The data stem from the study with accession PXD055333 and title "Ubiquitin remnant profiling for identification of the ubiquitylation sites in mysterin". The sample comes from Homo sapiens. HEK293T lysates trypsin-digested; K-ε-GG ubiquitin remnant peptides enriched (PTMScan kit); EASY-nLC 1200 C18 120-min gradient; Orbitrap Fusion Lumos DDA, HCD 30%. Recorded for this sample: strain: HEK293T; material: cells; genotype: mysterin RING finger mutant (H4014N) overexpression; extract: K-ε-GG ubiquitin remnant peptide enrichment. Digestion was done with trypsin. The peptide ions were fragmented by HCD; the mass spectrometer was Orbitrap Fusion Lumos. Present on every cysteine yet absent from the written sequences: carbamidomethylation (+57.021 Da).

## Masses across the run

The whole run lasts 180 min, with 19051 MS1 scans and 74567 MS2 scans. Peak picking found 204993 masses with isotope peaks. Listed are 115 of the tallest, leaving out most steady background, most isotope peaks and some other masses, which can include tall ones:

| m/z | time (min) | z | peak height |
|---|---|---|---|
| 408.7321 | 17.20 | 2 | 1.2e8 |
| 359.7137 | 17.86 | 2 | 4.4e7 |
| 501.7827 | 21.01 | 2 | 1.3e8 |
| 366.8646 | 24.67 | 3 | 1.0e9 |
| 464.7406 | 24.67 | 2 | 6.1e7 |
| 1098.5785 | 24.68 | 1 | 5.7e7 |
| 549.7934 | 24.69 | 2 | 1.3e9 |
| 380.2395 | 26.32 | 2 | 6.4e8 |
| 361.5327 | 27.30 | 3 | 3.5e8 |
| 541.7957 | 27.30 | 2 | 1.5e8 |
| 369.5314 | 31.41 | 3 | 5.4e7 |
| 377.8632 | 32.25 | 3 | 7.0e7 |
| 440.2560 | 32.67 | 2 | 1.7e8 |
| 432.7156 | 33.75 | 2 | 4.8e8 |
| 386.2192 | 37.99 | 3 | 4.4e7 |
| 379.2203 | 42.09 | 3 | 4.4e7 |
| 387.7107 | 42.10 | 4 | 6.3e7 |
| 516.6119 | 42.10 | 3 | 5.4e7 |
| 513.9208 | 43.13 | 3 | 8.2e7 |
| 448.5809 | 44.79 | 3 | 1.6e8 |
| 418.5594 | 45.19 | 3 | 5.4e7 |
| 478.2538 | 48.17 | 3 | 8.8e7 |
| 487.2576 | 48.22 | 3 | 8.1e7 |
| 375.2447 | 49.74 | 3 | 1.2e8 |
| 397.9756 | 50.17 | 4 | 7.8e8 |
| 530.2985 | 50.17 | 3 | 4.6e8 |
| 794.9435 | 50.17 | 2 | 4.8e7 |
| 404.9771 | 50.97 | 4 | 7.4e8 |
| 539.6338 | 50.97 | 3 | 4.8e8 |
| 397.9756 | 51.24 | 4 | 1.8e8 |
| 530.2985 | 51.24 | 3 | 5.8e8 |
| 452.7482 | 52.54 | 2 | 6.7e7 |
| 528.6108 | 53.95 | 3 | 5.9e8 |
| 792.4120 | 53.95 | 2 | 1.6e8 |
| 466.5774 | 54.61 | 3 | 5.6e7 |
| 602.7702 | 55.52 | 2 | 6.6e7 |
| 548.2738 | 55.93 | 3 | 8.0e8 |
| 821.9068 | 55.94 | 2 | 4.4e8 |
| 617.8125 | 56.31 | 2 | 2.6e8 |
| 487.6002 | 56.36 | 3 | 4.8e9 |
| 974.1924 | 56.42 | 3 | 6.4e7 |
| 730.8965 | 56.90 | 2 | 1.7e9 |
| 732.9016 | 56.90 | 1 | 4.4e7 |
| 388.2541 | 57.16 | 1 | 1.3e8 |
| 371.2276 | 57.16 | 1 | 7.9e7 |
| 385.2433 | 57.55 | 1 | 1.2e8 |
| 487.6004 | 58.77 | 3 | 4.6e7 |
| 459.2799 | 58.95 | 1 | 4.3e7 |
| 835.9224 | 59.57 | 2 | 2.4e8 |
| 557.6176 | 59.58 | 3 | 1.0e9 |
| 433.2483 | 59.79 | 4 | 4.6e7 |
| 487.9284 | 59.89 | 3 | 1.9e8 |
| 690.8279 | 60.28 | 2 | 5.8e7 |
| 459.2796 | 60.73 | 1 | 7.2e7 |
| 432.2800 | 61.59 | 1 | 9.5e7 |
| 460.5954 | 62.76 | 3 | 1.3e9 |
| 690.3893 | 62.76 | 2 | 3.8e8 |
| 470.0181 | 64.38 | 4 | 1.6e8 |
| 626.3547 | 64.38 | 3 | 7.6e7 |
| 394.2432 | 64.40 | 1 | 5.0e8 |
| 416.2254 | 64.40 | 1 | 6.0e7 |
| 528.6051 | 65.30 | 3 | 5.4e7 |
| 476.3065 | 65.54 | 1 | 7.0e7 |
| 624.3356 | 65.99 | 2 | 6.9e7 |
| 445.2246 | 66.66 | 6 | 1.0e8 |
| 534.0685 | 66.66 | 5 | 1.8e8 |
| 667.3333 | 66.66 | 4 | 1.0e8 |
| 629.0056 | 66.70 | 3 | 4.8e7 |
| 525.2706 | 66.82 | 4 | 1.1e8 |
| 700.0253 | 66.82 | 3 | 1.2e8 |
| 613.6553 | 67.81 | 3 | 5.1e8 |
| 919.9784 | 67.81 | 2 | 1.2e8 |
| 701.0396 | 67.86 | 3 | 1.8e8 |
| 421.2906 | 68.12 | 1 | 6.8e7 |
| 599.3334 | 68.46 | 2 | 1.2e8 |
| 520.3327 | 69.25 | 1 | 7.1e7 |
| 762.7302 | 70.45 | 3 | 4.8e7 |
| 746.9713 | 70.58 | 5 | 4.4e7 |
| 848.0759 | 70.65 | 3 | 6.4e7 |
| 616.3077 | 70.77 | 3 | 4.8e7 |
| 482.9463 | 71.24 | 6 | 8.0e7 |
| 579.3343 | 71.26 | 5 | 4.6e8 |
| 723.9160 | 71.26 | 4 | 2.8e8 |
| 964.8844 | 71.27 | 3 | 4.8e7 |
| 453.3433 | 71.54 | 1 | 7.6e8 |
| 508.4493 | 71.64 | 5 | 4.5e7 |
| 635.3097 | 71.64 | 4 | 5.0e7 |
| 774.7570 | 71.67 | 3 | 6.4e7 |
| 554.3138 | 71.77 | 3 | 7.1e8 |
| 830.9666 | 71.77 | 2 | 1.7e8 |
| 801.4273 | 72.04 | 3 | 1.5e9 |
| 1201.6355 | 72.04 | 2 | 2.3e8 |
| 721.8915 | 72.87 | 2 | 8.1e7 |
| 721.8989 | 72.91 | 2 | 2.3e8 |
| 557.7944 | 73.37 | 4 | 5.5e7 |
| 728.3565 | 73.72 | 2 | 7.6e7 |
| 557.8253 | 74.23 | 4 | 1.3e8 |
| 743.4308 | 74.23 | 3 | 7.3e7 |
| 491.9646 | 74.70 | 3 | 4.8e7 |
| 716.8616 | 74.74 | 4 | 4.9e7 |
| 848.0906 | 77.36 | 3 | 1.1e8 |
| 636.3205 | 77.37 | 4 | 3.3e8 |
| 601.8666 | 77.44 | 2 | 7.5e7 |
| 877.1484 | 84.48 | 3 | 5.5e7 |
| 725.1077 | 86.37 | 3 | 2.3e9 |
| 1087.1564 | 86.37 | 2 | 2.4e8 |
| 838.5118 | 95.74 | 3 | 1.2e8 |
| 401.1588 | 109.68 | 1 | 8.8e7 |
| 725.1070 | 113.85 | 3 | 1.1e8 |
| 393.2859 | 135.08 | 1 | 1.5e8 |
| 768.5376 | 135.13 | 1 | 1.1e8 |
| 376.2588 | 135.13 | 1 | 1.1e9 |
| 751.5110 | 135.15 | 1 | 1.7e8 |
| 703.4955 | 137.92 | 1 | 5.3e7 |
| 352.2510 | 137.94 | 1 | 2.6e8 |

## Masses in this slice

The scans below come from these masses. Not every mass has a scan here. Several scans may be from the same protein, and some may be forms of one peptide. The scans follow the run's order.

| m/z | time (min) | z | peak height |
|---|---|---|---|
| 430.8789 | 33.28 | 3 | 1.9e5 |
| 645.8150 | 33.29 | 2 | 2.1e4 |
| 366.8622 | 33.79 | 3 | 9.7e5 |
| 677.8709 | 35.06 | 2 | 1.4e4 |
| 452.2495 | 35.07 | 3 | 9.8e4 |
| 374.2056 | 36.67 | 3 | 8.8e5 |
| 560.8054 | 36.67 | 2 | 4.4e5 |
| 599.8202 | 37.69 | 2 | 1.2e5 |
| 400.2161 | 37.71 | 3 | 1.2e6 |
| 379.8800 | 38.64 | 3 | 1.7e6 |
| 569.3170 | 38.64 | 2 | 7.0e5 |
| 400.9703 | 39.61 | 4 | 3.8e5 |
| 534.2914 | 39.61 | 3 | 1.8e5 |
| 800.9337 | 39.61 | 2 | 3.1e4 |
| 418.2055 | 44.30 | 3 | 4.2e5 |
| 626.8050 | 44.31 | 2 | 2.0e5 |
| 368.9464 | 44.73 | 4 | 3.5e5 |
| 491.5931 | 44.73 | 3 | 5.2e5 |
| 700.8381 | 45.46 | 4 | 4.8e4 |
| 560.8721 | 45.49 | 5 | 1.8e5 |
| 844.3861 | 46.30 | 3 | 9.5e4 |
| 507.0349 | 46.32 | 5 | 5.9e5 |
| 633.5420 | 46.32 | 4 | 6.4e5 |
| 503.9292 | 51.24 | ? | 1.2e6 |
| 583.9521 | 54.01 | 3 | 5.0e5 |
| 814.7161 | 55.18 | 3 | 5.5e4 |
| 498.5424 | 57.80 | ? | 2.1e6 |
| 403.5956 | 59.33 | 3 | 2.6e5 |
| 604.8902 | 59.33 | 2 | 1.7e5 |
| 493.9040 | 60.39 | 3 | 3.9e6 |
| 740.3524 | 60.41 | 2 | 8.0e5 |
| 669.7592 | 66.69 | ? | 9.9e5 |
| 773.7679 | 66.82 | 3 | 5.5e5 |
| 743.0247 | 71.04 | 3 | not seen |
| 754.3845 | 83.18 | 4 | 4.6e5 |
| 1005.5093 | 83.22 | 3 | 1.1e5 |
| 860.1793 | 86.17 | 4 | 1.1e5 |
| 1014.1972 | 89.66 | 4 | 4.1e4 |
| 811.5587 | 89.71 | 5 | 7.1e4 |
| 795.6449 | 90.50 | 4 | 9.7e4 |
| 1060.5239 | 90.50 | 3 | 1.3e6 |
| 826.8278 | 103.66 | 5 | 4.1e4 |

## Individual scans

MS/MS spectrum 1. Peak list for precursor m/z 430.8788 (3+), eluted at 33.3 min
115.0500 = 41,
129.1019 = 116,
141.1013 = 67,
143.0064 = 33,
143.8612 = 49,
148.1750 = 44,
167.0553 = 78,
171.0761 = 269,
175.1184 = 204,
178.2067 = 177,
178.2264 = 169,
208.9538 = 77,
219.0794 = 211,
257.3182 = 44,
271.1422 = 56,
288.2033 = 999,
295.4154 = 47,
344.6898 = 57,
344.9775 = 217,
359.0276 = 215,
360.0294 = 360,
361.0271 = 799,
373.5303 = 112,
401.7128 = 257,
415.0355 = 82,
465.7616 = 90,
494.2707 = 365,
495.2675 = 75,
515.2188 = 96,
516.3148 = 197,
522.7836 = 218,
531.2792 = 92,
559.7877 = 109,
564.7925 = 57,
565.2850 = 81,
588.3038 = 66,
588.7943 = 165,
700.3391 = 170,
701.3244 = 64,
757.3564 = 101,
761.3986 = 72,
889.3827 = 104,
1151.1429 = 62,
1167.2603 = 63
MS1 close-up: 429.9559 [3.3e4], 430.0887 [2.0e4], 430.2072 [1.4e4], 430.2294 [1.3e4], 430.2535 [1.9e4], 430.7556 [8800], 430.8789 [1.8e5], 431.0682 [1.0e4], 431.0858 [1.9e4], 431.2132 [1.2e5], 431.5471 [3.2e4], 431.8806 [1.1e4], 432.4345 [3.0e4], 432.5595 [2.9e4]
Ion assignments:
y1 175.1184
a2 219.0794
y2 288.2033
y5^2 344.6898
y6^2 401.7128
internal-NRED 515.2188
y7^2 522.7836
y8^2 588.3038
Suggested sequence: DMK[GG]NREDLR - secure
Source protein: Exosome complex exonuclease RRP44 (DIS3, Q9Y2L1)

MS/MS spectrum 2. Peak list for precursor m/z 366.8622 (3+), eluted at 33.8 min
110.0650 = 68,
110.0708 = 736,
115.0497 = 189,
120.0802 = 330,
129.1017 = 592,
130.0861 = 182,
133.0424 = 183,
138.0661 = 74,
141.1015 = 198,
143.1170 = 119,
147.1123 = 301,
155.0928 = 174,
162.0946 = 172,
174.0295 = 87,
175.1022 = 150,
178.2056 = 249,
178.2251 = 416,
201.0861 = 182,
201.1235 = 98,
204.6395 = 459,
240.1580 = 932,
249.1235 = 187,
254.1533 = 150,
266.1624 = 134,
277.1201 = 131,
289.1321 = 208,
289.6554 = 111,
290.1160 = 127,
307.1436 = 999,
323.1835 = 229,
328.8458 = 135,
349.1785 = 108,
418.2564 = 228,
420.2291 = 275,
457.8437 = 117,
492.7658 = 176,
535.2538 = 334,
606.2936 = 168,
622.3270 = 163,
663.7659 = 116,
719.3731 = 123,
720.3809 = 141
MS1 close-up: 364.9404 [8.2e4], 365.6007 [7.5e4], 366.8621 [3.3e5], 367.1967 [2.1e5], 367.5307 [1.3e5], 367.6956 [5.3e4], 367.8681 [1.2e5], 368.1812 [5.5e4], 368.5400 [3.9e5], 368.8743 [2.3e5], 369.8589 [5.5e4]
Ion assignments:
Imm-H 110.0708
y1-18 129.1017
y1-17 130.0861
Imm-C(cam) 133.0424
y1 147.1123
y2-18 289.1321
y2-17 290.1160
y2 307.1436
y3 420.2291
y4 535.2538
y5 606.2936
y6 719.3731
Suggested sequence: HK[GG]LADICK - secure
Source protein: Exosome complex exonuclease RRP44 (DIS3, Q9Y2L1)

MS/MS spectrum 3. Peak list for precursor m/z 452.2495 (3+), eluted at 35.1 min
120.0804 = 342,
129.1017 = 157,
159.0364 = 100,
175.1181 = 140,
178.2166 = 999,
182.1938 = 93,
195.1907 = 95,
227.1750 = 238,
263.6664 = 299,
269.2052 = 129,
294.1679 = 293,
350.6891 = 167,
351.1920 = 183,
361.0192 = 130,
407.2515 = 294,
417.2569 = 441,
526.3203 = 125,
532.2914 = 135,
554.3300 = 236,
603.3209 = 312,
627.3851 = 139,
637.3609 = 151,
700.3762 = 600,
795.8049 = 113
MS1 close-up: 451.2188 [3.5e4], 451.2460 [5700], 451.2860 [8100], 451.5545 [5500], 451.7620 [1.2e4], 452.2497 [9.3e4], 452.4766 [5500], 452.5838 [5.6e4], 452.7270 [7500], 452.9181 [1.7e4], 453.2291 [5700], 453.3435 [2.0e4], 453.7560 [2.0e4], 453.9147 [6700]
Ion assignments:
Imm-F 120.0804
y1 175.1181
b2 294.1679
y5^2 350.6891
b3 407.2515
y2 417.2569
y3 532.2914
b4 554.3300
y4 603.3209
b5-18 637.3609
y5 700.3762
Suggested sequence: RHLFTPADK[GG]R - secure
Source protein: Exosome complex exonuclease RRP44 (DIS3, Q9Y2L1)

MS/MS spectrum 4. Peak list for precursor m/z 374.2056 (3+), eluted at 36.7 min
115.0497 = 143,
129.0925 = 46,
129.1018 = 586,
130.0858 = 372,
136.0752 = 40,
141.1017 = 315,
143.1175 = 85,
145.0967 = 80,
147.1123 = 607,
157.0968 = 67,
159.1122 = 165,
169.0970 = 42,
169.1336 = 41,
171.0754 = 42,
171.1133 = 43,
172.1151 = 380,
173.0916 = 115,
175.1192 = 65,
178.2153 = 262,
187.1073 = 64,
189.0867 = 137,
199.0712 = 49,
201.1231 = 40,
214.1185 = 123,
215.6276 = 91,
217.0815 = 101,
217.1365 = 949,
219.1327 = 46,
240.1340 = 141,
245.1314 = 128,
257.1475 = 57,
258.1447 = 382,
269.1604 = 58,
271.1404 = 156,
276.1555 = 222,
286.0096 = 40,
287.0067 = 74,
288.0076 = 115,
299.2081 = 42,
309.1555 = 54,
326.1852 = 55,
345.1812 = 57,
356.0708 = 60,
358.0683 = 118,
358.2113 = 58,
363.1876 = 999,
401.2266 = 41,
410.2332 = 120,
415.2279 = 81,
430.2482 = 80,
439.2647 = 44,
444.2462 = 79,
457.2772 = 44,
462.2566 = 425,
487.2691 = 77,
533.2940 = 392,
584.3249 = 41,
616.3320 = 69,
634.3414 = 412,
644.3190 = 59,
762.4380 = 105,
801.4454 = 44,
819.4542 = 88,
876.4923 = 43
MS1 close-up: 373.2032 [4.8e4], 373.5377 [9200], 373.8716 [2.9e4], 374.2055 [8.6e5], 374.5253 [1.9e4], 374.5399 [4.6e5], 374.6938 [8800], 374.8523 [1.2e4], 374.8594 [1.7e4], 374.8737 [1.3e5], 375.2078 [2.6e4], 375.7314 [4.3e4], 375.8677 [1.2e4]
Ion assignments:
y1-18 129.1018
y1-17 130.0858
internal-AV-28 143.1175
y1 147.1123
internal-VS-28 159.1122
internal-VS-18 169.0970
internal-AV 171.1133
y3-18^2 173.0916
internal-VS 187.1073
internal-SE-28 189.0867
internal-SE-18 199.0712
internal-SE 217.0815
a2 217.1365
b2 245.1314
y2-18 258.1447
y2 276.1555
y3-18 345.1812
y3 363.1876
internal-K[GG]TA 415.2279
internal-LK[GG]T-18 439.2647
y4-18 444.2462
internal-LK[GG]T 457.2772
y4 462.2566
b3 487.2691
y5 533.2940
y6-18 616.3320
y6 634.3414
Suggested sequence: MLK[GG]TAVSEK - secure
Source protein: Exosome complex exonuclease RRP44 (DIS3, Q9Y2L1)

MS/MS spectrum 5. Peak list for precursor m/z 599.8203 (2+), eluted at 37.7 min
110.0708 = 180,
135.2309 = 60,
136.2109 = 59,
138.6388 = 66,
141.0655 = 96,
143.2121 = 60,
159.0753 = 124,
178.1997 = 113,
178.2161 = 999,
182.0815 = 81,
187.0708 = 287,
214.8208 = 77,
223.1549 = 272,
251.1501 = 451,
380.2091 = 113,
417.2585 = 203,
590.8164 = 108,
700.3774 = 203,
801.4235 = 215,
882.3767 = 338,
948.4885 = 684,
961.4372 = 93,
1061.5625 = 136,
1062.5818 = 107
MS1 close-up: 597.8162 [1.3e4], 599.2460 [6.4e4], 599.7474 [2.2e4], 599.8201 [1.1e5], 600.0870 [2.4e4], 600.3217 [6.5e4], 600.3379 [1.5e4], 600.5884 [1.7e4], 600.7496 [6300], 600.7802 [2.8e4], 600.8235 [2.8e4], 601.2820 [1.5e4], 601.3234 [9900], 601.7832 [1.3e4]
Relative to scan 3, this peptide measures about 156.10 Da lighter. Shared peaks include that scan's y2 and y5. Moved by the same mass: scan 3's b3 to 251.1501 (b2 here).
Ion assignments:
Imm-H 110.0708
internal-AD-28 159.0753
internal-AD 187.0708
a2 223.1549
b2 251.1501
b3-18 380.2091
y2 417.2585
p-18^2 590.8164
y5 700.3774
y6 801.4235
y7 948.4885
y8 1061.5625
Suggested sequence: HLFTPADK[GG]R - secure
Source protein: Exosome complex exonuclease RRP44 (DIS3, Q9Y2L1)

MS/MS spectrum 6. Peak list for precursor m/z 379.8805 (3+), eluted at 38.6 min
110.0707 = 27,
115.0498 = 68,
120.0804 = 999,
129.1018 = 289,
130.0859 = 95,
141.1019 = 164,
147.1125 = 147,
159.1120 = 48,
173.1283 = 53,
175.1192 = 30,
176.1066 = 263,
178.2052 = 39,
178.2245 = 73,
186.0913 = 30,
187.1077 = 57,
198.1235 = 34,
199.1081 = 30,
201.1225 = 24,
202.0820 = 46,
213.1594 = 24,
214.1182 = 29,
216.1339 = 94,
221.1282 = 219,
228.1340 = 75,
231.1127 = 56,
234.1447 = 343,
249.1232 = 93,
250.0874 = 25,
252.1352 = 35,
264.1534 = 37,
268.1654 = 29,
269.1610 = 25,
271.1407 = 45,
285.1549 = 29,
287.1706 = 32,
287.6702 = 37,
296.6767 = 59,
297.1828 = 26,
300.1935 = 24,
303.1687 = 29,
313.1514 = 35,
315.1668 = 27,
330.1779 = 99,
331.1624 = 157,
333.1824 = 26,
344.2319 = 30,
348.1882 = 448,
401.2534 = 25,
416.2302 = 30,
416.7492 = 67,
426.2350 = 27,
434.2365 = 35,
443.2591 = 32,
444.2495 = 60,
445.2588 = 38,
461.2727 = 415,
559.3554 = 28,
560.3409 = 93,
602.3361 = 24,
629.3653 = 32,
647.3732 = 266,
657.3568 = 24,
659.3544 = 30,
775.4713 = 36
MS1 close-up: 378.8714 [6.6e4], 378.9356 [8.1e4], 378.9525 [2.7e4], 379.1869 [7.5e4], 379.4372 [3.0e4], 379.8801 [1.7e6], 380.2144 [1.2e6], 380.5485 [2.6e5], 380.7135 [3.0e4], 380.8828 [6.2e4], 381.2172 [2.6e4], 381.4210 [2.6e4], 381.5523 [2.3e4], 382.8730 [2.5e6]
Ion assignments:
Imm-F 120.0804
y1-18 129.1018
y1-17 130.0859
y1 147.1125
internal-SV-28 159.1120
internal-SV 187.1077
internal-NS 202.0820
internal-VI 213.1594
y2-18 216.1339
a2 221.1282
internal-IN 228.1340
b2-18 231.1127
y2 234.1447
b2 249.1232
internal-SVI 300.1935
internal-INS 315.1668
y3-18 330.1779
y3-17 331.1624
y3 348.1882
y4-18 443.2591
y4-17 444.2495
y7^2 445.2588
y4 461.2727
y5 560.3409
y6-18 629.3653
y6 647.3732
b5-18 659.3544
Suggested sequence: FTK[GG]SVINSK - secure
Source protein: Exosome complex exonuclease RRP44 (DIS3, Q9Y2L1)

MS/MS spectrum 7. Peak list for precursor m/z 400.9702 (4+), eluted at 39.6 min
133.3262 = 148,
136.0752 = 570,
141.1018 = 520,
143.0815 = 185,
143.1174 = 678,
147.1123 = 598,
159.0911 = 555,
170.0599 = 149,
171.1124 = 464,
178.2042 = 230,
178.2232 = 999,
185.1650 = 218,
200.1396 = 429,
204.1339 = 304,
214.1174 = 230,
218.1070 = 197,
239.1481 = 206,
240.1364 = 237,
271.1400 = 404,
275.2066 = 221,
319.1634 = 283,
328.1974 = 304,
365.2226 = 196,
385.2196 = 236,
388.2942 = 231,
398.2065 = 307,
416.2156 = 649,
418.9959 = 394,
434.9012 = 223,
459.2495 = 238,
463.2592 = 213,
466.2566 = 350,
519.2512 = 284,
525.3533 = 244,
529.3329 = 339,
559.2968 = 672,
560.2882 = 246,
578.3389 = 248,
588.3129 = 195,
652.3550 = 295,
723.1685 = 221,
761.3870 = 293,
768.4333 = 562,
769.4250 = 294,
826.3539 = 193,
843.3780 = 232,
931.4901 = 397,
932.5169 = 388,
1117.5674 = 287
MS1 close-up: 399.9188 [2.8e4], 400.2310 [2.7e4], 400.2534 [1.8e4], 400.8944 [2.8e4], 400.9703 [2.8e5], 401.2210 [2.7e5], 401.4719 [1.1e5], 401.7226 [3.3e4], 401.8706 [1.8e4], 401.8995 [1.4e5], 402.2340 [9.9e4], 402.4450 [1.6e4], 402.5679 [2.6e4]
Ion assignments:
Imm-Y 136.0752
a2 143.1174
y1 147.1123
Imm-W 159.0911
b2 171.1124
y2 275.2066
internal-AAK[GG] 385.2196
y3 388.2942
y7^2 466.2566
y4 525.3533
y8^2 559.2968
b5-18 652.3550
y6 768.4333
y7 931.4901
y8 1117.5674
Suggested sequence: VAAK[GG]WYNEHLKK - secure
Source protein: Exosome complex exonuclease RRP44 (DIS3, Q9Y2L1)

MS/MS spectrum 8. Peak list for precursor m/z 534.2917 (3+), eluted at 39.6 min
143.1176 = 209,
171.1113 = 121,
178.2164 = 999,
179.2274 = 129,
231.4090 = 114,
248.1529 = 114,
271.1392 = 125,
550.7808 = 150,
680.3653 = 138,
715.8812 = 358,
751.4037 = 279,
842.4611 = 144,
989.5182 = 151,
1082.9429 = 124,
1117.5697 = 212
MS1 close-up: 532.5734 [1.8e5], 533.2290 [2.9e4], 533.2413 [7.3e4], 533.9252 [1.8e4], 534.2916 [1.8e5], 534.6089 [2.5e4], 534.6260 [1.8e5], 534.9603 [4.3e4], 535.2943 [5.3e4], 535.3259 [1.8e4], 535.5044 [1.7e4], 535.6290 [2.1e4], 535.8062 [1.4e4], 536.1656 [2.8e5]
Ion assignments:
a2 143.1176
b2 171.1113
y8-17^2 550.7808
y9^2 680.3653
y10^2 715.8812
y11^2 751.4037
y8 1117.5697
Suggested sequence: VAAK[GG]WYNEHLKK - favoured; else VAAKWYNEHLK[GG]K - outside chance
These differ only in where the modification sits.
Source protein: Exosome complex exonuclease RRP44 (DIS3, Q9Y2L1)

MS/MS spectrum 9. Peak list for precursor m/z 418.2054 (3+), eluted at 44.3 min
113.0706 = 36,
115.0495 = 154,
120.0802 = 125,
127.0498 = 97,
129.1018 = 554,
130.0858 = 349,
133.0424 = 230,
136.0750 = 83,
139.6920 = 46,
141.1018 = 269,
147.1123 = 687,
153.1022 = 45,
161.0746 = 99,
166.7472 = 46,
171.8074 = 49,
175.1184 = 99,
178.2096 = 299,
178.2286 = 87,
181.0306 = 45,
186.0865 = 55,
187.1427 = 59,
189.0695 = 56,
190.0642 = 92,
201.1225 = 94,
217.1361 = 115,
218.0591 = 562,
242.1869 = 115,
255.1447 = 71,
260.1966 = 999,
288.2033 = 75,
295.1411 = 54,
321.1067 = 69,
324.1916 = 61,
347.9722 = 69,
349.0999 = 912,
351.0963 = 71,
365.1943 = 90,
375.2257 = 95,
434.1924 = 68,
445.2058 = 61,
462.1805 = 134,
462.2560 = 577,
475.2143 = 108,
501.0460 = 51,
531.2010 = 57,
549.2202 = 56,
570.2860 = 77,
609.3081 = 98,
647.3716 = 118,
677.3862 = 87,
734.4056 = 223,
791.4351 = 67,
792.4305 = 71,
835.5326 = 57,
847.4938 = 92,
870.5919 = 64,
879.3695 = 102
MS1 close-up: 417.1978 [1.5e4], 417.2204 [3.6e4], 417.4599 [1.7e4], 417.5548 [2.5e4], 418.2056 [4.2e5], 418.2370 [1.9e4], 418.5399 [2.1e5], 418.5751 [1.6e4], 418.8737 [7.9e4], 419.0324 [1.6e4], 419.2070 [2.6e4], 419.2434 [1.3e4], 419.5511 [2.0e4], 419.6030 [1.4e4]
Ion assignments:
y1-18 129.1018
y1-17 130.0858
a1 133.0424
y1 147.1123
internal-GM-28 161.0746
internal-GM 189.0695
a2 190.0642
internal-LS 201.1225
b2 218.0591
y2-18 242.1869
y2 260.1966
a3 321.1067
b3 349.0999
y3 375.2257
a4 434.1924
internal-K[GG]SD 445.2058
b4 462.1805
y4 462.2560
b5-18 531.2010
b5 549.2202
y6 791.4351
Suggested sequence: CGMLSK[GG]SDIK - secure
Source protein: Exosome complex exonuclease RRP44 (DIS3, Q9Y2L1)

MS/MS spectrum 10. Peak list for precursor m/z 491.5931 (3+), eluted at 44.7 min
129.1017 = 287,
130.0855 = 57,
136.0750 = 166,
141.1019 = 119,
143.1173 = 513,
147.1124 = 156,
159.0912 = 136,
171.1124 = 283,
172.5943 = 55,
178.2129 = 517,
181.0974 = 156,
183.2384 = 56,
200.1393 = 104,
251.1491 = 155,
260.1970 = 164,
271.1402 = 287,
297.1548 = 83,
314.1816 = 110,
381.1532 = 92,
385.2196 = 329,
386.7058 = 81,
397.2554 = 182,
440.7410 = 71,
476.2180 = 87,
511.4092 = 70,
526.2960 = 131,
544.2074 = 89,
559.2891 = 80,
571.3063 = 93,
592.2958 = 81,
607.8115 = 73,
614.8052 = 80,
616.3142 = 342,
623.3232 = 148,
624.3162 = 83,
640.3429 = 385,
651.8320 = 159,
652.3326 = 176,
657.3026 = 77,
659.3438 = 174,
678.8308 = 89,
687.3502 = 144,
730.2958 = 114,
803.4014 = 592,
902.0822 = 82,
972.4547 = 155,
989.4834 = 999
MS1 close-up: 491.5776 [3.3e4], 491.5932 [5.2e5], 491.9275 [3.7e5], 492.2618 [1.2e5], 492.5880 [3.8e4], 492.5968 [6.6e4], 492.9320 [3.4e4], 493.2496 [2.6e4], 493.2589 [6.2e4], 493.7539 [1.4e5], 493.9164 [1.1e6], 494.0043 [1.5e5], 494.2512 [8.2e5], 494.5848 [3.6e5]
Relative to scan 7, the neutral mass is about 128.09 Da lighter. Shared peaks include scan 7's b2 and y1. Shifted by that mass: that scan's y3 to 260.1970 (y2 here), y4 to 397.2554 (y3 here), y6 to 640.3429 (y5 here), y7 to 803.4014 (y6 here), y8 to 989.4834 (y7 here).
Ion assignments:
y1-18 129.1017
y1-17 130.0855
Imm-Y 136.0750
a2 143.1173
y1 147.1124
Imm-W 159.0912
b2 171.1124
internal-HL 251.1491
y2 260.1970
internal-AK[GG] 314.1816
internal-NEH 381.1532
internal-AAK[GG] 385.2196
y3 397.2554
y4 526.2960
y8^2 616.3142
y5 640.3429
y9^2 651.8320
y9^2+i 652.3326
y10-17^2 678.8308
y10^2 687.3502
y6 803.4014
y7-17 972.4547
y7 989.4834
Suggested sequence: VAAK[GG]WYNEHLK - secure
Source protein: Exosome complex exonuclease RRP44 (DIS3, Q9Y2L1)

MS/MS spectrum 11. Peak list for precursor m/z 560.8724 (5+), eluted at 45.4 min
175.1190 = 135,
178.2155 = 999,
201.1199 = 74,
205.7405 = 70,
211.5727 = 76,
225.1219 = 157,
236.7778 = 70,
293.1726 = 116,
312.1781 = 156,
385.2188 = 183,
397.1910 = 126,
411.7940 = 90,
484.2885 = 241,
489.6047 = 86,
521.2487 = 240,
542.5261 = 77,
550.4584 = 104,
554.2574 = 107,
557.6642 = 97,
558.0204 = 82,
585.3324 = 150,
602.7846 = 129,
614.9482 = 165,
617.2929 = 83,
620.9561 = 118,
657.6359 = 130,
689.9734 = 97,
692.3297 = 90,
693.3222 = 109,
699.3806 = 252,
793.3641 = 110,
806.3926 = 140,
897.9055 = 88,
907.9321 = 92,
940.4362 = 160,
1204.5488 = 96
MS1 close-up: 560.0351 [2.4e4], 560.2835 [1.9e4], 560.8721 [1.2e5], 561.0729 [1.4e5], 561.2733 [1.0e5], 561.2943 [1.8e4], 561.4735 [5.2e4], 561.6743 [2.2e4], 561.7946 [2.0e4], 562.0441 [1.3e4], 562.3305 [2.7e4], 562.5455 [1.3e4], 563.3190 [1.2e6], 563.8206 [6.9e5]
Ion assignments:
y1 175.1190
y3^2 225.1219
b5^2 293.1726
y2 312.1781
b3 385.2188
y6^2 397.1910
b4 484.2885
y8^2 521.2487
b5 585.3324
y9^2 602.7846
y5 692.3297
b6 699.3806
y6 793.3641
y7 940.4362
y9 1204.5488
Suggested sequence: IRDVTNNQEK[GG]HFYTFTNEHHR - secure
Source protein: Exosome complex exonuclease RRP44 (DIS3, Q9Y2L1)

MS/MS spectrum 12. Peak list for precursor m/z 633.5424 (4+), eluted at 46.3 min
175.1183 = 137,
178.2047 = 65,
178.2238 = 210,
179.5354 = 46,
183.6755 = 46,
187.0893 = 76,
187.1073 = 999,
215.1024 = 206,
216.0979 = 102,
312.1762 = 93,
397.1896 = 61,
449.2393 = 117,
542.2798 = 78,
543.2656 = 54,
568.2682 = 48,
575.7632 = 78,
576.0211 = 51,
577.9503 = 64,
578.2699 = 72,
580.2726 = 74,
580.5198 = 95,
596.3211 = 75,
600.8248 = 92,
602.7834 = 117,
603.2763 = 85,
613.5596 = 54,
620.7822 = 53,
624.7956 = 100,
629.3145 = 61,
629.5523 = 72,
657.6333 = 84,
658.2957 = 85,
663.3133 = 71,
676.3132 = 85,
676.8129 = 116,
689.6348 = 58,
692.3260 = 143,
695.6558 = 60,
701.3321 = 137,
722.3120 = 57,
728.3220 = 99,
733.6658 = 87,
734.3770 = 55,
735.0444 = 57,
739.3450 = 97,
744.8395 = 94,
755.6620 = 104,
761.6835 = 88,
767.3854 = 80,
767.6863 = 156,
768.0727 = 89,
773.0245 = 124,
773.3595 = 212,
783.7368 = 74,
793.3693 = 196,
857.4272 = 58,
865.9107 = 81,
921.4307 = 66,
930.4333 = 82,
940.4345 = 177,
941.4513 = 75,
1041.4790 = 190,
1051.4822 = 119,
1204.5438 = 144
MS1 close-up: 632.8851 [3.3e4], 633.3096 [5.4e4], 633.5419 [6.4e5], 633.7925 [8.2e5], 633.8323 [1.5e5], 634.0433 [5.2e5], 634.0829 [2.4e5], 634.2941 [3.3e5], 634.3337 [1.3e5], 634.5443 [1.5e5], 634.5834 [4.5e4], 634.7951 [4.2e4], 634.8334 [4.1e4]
Compared with scan 11, the neutral mass is about 269.19 Da lighter. Recurring here: scan 11's y1, y2, y5, y6, y6^2, y7, y9 and y9^2. Shifted by that mass: that scan's b4 to 215.1024 (b2 here).
Ion assignments:
y1 175.1183
a2 187.1073
b2 215.1024
internal-TN 216.0979
y2 312.1762
y6^2 397.1896
y3 449.2393
y4 578.2699
b13^3 580.2726
y9^2 602.7834
y14^3 663.3133
y10^2 676.3132
y10^2+i 676.8129
y5 692.3260
y15^3 701.3321
y16^3 739.3450
y11^2 744.8395
y17^3 773.0245
y17^3+i 773.3595
y6 793.3693
y12^2 865.9107
y13-18^2 921.4307
y13^2 930.4333
y7 940.4345
y8 1041.4790
y15^2 1051.4822
y9 1204.5438
Suggested sequence: DVTNNQEK[GG]HFYTFTNEHHR - secure
Source protein: Exosome complex exonuclease RRP44 (DIS3, Q9Y2L1)

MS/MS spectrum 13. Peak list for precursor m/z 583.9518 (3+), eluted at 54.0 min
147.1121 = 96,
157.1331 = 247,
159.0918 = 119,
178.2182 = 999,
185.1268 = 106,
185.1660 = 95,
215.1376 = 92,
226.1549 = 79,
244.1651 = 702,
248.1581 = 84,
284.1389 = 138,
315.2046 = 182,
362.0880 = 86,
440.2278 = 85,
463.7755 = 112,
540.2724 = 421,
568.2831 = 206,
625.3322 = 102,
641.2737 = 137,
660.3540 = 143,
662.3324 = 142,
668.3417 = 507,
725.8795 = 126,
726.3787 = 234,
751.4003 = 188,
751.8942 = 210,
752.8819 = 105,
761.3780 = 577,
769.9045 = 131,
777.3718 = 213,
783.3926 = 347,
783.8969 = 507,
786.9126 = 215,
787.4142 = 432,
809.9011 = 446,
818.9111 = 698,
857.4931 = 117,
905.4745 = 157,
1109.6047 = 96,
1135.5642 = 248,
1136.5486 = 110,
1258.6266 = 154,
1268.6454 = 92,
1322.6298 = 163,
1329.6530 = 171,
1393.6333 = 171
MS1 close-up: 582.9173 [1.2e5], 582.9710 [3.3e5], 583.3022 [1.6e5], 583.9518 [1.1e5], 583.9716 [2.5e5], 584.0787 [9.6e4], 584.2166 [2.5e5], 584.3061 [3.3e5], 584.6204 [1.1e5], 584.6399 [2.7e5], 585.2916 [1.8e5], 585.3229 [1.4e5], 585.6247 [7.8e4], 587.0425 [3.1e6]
Ion assignments:
Imm-W 159.0918
y12^3 540.2724
y8^2 568.2831
y4 662.3324
y10^2 668.3417
y11-17^2 752.8819
y11^2 761.3780
y5 777.3718
y12^2 809.9011
y6 905.4745
y8 1135.5642
Suggested sequence: MPWSITEKDMK[GG]NR - secure
Source protein: Exosome complex exonuclease RRP44 (DIS3, Q9Y2L1)

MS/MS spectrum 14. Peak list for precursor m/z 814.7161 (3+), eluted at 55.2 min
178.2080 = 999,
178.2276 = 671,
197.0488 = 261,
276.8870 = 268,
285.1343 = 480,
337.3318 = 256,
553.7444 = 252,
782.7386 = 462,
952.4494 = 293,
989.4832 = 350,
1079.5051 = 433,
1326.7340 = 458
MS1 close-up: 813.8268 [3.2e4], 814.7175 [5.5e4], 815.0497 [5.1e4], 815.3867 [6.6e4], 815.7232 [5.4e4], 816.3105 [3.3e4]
Ion assignments:
b2 285.1343
y17^2 1079.5051
y10 1326.7340
Suggested sequence: FHM[Oxidation]DSETHDPIDLQTK[GG]ELR - uncertain
Source protein: Exosome complex exonuclease RRP44 (DIS3, Q9Y2L1), if the peptide is right

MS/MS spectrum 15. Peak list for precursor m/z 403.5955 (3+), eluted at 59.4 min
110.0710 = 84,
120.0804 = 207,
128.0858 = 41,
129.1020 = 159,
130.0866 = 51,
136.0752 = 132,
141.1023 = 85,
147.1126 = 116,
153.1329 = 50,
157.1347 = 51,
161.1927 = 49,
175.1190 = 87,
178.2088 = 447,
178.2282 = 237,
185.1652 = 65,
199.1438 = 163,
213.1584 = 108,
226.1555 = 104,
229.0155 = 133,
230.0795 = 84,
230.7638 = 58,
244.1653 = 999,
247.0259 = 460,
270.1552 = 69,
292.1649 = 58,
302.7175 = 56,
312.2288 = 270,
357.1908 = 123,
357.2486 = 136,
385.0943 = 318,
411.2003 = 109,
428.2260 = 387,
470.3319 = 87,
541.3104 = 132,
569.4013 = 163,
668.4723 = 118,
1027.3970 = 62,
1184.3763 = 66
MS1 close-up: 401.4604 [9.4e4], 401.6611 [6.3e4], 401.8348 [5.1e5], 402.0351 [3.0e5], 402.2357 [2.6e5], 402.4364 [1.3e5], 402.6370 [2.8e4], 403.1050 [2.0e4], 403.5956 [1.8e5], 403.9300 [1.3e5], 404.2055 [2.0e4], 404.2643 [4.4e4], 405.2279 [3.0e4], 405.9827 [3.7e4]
Ion assignments:
y1-18 129.1020
y1-17 130.0866
y1 147.1126
y2-18 226.1555
y2 244.1653
internal-IVV 312.2288
b2 357.1908
y3 357.2486
b3-17 411.2003
b3 428.2260
y4 470.3319
b4 541.3104
y5 569.4013
y6 668.4723
Suggested sequence: K[GG]NAIVVLIPK - secure
Source protein: Exosome complex exonuclease RRP44 (DIS3, Q9Y2L1)

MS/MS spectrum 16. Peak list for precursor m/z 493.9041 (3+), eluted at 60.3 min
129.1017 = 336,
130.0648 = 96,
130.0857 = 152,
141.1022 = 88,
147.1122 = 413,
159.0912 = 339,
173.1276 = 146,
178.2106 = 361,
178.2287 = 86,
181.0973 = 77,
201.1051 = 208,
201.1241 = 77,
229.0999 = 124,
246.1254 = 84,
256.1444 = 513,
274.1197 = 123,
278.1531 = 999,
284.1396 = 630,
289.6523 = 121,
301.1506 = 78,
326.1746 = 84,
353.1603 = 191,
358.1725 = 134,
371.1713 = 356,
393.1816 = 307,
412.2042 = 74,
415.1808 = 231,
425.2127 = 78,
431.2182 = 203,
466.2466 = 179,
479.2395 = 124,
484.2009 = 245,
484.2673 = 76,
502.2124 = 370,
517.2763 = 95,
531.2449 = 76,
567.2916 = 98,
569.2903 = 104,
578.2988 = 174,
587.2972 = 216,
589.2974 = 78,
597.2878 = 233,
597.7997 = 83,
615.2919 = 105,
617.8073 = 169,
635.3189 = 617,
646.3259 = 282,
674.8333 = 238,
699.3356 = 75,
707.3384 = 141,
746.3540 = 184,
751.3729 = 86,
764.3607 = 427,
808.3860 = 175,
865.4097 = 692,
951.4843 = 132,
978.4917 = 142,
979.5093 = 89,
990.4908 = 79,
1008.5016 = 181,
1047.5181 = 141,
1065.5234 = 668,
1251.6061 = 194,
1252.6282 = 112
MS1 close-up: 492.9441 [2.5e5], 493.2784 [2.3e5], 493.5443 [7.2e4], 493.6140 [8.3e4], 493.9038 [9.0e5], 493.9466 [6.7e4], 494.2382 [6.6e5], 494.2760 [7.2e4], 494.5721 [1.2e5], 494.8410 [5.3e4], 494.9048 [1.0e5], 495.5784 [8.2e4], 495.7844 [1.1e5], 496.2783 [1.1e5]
Compared with scan 13, the neutral mass is about 270.14 Da lighter. Moved by the same mass, divided by the ion's charge: scan 13's y6 to 635.3189 (y4 here), y8 to 865.4097 (y6 here), y12^2 to 674.8333 (y10^2 here).
Ion assignments:
y1-18 129.1017
y1-17 130.0857
y1 147.1122
Imm-W 159.0912
internal-SI-28 173.1276
a2 201.1051
internal-SI 201.1241
b2 229.0999
internal-WS-28 246.1254
internal-PW-28 256.1444
internal-WS 274.1197
y2 278.1531
internal-PW 284.1396
internal-PWS-18 353.1603
internal-K[GG]D 358.1725
internal-PWS 371.1713
y3 393.1816
b3 415.1808
b4-18 484.2009
b4 502.2124
a5 587.2972
b5-18 597.2878
b5 615.2919
y4 635.3189
y10^2 674.8333
y5-18 746.3540
y5 764.3607
y6 865.4097
y7 978.4917
y8-18 1047.5181
y8 1065.5234
y9 1251.6061
Suggested sequence: MPWSITEK[GG]DMK - secure
Source protein: Exosome complex exonuclease RRP44 (DIS3, Q9Y2L1)

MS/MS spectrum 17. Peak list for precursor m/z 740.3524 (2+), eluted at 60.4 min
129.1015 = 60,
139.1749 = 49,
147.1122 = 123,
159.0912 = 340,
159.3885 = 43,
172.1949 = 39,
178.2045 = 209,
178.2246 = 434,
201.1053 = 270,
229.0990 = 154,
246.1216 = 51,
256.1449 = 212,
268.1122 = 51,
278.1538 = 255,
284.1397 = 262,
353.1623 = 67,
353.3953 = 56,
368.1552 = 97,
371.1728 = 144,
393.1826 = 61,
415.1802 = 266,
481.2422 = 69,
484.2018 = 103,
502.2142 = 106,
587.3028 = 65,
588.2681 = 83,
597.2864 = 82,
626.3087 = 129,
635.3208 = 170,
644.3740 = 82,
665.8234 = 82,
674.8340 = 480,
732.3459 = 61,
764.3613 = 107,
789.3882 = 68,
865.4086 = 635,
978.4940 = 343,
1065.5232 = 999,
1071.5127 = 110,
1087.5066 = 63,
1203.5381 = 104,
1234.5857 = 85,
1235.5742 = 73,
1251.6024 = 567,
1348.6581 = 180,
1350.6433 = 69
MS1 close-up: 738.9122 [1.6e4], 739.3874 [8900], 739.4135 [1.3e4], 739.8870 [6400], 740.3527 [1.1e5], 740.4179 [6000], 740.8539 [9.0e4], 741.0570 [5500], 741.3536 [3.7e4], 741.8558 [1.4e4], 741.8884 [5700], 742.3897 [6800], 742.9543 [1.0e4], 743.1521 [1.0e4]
Same neutral mass as scan 16, in a different charge state and at about the same time. Recurring here: that scan's y3, y4, y5, y6, y7, y8, y9 and y10^2.
Ion assignments:
y1-18 129.1015
y1 147.1122
Imm-W 159.0912
a2 201.1053
b2 229.0990
internal-PW-28 256.1449
y2 278.1538
internal-PW 284.1397
internal-PWS-18 353.1623
internal-PWS 371.1728
y3 393.1826
b3 415.1802
y7-17^2 481.2422
b4-18 484.2018
b4 502.2142
b5-18 597.2864
y9^2 626.3087
y4 635.3208
y10-18^2 665.8234
y10^2 674.8340
y5 764.3613
y6 865.4086
y7 978.4940
y8 1065.5232
y9-17 1234.5857
y9 1251.6024
y10 1348.6581
Suggested sequence: MPWSITEK[GG]DMK - secure
Source protein: Exosome complex exonuclease RRP44 (DIS3, Q9Y2L1)

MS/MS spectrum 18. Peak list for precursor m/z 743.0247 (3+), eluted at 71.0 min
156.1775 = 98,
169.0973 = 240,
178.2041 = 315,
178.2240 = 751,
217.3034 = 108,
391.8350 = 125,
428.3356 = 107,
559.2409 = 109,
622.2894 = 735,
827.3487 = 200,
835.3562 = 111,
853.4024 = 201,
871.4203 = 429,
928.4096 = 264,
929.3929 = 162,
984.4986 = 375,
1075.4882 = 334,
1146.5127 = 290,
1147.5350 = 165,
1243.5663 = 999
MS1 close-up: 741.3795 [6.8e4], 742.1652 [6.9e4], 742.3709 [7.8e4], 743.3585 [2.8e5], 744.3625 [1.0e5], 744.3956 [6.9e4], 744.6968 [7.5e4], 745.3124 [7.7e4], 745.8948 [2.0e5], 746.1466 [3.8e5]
Ion assignments:
internal-PA 169.0973
y10^2 622.2894
y6 827.3487
b7-18 853.4024
b7 871.4203
y7 928.4096
b8 984.4986
y8 1075.4882
y9 1146.5127
y10 1243.5663
Suggested sequence: EK[GG]AIEEGIPAFTCEEYVK - probable
Source protein: Exosome complex exonuclease RRP44 (DIS3, Q9Y2L1)

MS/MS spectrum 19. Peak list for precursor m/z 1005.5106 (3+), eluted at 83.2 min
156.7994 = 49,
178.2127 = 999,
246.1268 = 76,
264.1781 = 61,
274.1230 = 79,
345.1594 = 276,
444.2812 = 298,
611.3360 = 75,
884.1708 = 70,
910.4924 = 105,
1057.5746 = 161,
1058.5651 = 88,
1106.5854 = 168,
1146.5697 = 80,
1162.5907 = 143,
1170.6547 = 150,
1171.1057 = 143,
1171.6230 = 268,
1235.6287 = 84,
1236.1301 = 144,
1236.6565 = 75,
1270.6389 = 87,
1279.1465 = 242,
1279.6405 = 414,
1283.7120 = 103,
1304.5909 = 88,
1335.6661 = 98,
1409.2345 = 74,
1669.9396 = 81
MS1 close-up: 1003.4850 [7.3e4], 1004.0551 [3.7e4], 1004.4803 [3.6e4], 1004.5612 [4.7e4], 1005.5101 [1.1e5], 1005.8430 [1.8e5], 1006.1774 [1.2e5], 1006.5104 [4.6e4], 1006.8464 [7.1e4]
Ion assignments:
internal-CL-28 246.1268
internal-CL 274.1230
b3 345.1594
y4 444.2812
y8 910.4924
y9 1057.5746
y19^2 1106.5854
y20-17^2 1162.5907
y10 1170.6547
y20^2 1171.1057
y21^2 1235.6287
y21^2+i 1236.1301
y22-17^2 1270.6389
y22^2 1279.1465
y22^2+i 1279.6405
y14 1669.9396
Suggested sequence: LACLSEEGNEIESGK[GG]IIFSEHLPLSK - probable
Source protein: Exosome complex exonuclease RRP44 (DIS3, Q9Y2L1)

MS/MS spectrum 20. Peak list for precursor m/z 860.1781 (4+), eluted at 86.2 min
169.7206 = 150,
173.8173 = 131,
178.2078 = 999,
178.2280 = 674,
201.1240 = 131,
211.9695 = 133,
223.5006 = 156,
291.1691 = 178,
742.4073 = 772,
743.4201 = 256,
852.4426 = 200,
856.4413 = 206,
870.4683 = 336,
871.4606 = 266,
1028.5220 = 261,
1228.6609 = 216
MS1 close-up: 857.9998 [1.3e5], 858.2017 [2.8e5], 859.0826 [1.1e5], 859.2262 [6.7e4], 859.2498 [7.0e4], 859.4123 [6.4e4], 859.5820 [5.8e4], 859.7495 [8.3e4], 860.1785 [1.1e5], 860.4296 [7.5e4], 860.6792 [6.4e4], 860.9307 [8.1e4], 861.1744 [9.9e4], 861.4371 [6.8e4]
Ion assignments:
y6 742.4073
b8-18 852.4426
y7 856.4413
b8 870.4683
y9 1028.5220
y11 1228.6609
Suggested sequence: EKAIEEGIPAFTCEEYVK[GG]SLTANPELIDR via the M+1 peak - uncertain
Source protein: Exosome complex exonuclease RRP44 (DIS3, Q9Y2L1), if the peptide is right

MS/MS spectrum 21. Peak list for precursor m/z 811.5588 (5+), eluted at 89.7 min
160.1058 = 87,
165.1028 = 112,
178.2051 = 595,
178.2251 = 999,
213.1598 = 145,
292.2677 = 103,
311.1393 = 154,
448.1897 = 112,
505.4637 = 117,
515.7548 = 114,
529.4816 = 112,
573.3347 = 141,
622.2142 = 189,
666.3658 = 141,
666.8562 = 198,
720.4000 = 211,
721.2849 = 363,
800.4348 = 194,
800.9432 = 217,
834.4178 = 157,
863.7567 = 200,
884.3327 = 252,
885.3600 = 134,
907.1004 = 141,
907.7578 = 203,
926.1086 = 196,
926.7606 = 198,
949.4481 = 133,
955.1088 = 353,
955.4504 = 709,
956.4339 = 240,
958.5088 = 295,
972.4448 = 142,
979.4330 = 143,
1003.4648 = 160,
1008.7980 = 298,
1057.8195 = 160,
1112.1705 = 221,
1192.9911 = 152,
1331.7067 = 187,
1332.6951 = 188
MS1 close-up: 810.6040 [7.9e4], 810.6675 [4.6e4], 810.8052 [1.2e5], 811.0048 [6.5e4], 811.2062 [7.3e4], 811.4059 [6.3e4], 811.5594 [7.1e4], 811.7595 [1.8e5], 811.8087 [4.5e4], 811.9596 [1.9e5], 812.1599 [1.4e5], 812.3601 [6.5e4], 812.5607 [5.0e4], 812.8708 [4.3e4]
Ion assignments:
y5 573.3347
b5 622.2142
y11^2 666.3658
y6 720.4000
b6 721.2849
b7 884.3327
y23^3 907.1004
y24^3 926.1086
y25^3 955.1088
y25^3+i 955.4504
y8 958.5088
y11 1331.7067
Suggested sequence: CMMQAVYFCSGMDNDFHHYGLASPIYTHFTSPIR - probable
Source protein: Exosome complex exonuclease RRP44 (DIS3, Q9Y2L1)

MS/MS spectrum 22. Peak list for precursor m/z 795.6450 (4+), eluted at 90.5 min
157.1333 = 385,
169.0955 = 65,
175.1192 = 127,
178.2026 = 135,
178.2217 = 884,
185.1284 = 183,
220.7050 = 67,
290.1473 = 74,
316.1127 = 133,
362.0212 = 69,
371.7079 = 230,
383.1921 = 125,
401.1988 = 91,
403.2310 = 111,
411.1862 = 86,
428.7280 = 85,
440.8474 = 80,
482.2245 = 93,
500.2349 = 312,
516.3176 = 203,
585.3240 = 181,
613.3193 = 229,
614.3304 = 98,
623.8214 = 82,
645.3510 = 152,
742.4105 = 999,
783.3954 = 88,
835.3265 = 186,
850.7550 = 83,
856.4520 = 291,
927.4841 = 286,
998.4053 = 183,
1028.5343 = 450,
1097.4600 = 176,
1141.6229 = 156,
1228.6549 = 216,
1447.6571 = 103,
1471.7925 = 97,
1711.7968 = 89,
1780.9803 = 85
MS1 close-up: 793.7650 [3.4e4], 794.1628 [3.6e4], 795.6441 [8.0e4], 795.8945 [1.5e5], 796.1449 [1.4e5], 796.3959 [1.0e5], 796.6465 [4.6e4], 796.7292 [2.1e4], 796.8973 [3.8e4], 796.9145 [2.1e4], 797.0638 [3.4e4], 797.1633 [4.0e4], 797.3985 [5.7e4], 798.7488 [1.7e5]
Ion assignments:
a2 157.1333
internal-PA 169.0955
y1 175.1192
b2 185.1284
y2 290.1473
internal-EEG 316.1127
y6^2 371.7079
y3 403.2310
y7^2 428.7280
b5-18 482.2245
b5 500.2349
y4 516.3176
a6 585.3240
b6 613.3193
y5 645.3510
y6 742.4105
y7 856.4520
y8 927.4841
y9 1028.5343
y10 1141.6229
y11 1228.6549
Suggested sequence: AIEEGIPAFTCEEYVK[GG]SLTANPELIDR - secure
Source protein: Exosome complex exonuclease RRP44 (DIS3, Q9Y2L1)

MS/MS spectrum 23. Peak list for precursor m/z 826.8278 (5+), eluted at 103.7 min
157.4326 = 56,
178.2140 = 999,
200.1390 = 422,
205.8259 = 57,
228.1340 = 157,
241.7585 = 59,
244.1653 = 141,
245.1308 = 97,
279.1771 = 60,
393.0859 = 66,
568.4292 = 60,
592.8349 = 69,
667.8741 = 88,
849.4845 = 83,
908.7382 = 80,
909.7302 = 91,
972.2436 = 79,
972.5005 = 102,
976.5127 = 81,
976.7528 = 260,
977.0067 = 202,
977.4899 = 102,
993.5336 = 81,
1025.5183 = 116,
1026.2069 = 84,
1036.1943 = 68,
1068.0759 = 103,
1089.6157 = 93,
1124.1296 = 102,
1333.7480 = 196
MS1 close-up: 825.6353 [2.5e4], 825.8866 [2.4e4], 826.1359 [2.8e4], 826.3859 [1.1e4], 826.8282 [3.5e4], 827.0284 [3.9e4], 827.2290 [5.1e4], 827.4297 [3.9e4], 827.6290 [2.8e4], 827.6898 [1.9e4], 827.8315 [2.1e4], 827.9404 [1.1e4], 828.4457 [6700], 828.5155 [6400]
Ion assignments:
a2 200.1390
b2 228.1340
y2 244.1653
y10 1089.6157
y12 1333.7480
Suggested sequence: NLGDVGEK[GG]ETETEVLLLEHDVPHQPFSQAVLSFLPK - uncertain
Source protein: Exosome complex exonuclease RRP44 (DIS3, Q9Y2L1), if the peptide is right

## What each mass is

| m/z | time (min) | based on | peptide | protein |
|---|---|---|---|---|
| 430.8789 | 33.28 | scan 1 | DMK[GG]NREDLR | DIS3 |
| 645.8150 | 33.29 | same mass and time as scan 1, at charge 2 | DMK[GG]NREDLR | DIS3 |
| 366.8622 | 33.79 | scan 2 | HK[GG]LADICK | DIS3 |
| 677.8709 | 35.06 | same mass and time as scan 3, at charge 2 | RHLFTPADK[GG]R | DIS3 |
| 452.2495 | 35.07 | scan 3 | RHLFTPADK[GG]R | DIS3 |
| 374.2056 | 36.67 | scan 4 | MLK[GG]TAVSEK | DIS3 |
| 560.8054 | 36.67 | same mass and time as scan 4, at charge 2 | MLK[GG]TAVSEK | DIS3 |
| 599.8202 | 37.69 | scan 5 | HLFTPADK[GG]R | DIS3 |
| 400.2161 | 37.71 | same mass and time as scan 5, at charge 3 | HLFTPADK[GG]R | DIS3 |
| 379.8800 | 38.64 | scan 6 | FTK[GG]SVINSK | DIS3 |
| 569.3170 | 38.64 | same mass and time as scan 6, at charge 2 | FTK[GG]SVINSK | DIS3 |
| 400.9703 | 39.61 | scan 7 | VAAK[GG]WYNEHLKK | DIS3 |
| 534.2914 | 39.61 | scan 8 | VAAK[GG]WYNEHLKK (site uncertain) | DIS3 |
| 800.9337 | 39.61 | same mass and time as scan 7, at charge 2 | VAAK[GG]WYNEHLKK | DIS3 |
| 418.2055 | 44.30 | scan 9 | CGMLSK[GG]SDIK | DIS3 |
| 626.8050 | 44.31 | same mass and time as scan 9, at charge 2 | CGMLSK[GG]SDIK | DIS3 |
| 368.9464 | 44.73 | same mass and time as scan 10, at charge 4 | VAAK[GG]WYNEHLK | DIS3 |
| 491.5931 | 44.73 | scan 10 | VAAK[GG]WYNEHLK | DIS3 |
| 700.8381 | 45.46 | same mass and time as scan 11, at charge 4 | IRDVTNNQEK[GG]HFYTFTNEHHR | DIS3 |
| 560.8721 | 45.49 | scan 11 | IRDVTNNQEK[GG]HFYTFTNEHHR | DIS3 |
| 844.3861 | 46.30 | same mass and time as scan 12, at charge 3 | DVTNNQEK[GG]HFYTFTNEHHR | DIS3 |
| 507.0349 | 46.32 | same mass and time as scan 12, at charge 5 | DVTNNQEK[GG]HFYTFTNEHHR | DIS3 |
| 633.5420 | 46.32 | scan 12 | DVTNNQEK[GG]HFYTFTNEHHR | DIS3 |
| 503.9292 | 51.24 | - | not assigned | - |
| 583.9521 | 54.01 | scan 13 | MPWSITEKDMK[GG]NR | DIS3 |
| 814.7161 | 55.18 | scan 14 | FHM[Oxidation]DSETHDPIDLQTK[GG]ELR (uncertain) | DIS3, if the peptide is right |
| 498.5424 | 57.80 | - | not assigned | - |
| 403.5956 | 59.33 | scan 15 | K[GG]NAIVVLIPK | DIS3 |
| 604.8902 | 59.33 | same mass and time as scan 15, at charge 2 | K[GG]NAIVVLIPK | DIS3 |
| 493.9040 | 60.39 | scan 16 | MPWSITEK[GG]DMK | DIS3 |
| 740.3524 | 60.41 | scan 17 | MPWSITEK[GG]DMK | DIS3 |
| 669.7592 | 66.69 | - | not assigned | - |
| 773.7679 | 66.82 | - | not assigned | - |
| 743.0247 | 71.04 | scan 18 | EK[GG]AIEEGIPAFTCEEYVK | DIS3 |
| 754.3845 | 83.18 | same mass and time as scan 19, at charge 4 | LACLSEEGNEIESGK[GG]IIFSEHLPLSK | DIS3 |
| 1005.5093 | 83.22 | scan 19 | LACLSEEGNEIESGK[GG]IIFSEHLPLSK | DIS3 |
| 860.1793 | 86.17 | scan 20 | EKAIEEGIPAFTCEEYVK[GG]SLTANPELIDR via the M+1 peak (uncertain) | DIS3, if the peptide is right |
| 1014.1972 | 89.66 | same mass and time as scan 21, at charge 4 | CMMQAVYFCSGMDNDFHHYGLASPIYTHFTSPIR | DIS3 |
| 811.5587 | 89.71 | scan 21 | CMMQAVYFCSGMDNDFHHYGLASPIYTHFTSPIR | DIS3 |
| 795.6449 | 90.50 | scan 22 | AIEEGIPAFTCEEYVK[GG]SLTANPELIDR | DIS3 |
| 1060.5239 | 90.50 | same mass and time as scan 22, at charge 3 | AIEEGIPAFTCEEYVK[GG]SLTANPELIDR | DIS3 |
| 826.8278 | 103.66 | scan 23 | NLGDVGEK[GG]ETETEVLLLEHDVPHQPFSQAVLSFLPK (uncertain) | DIS3, if the peptide is right |

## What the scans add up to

- Scans 1, 2, 3, 4, 5, 6, 7, 8, 9, 10, 11, 12, 13, 15, 16, 17, 18, 19, 21 and 22: 18 peptides of Exosome complex exonuclease RRP44 (DIS3, Q9Y2L1). These scans cover residues 109-129, 151-162, 182-236, 329-337, 357-366, 370-379, 455-471, 577-585, 747-780, 808-815 and 857-866 of its 958 residues. Scans 14, 20 and 23 may belong here too.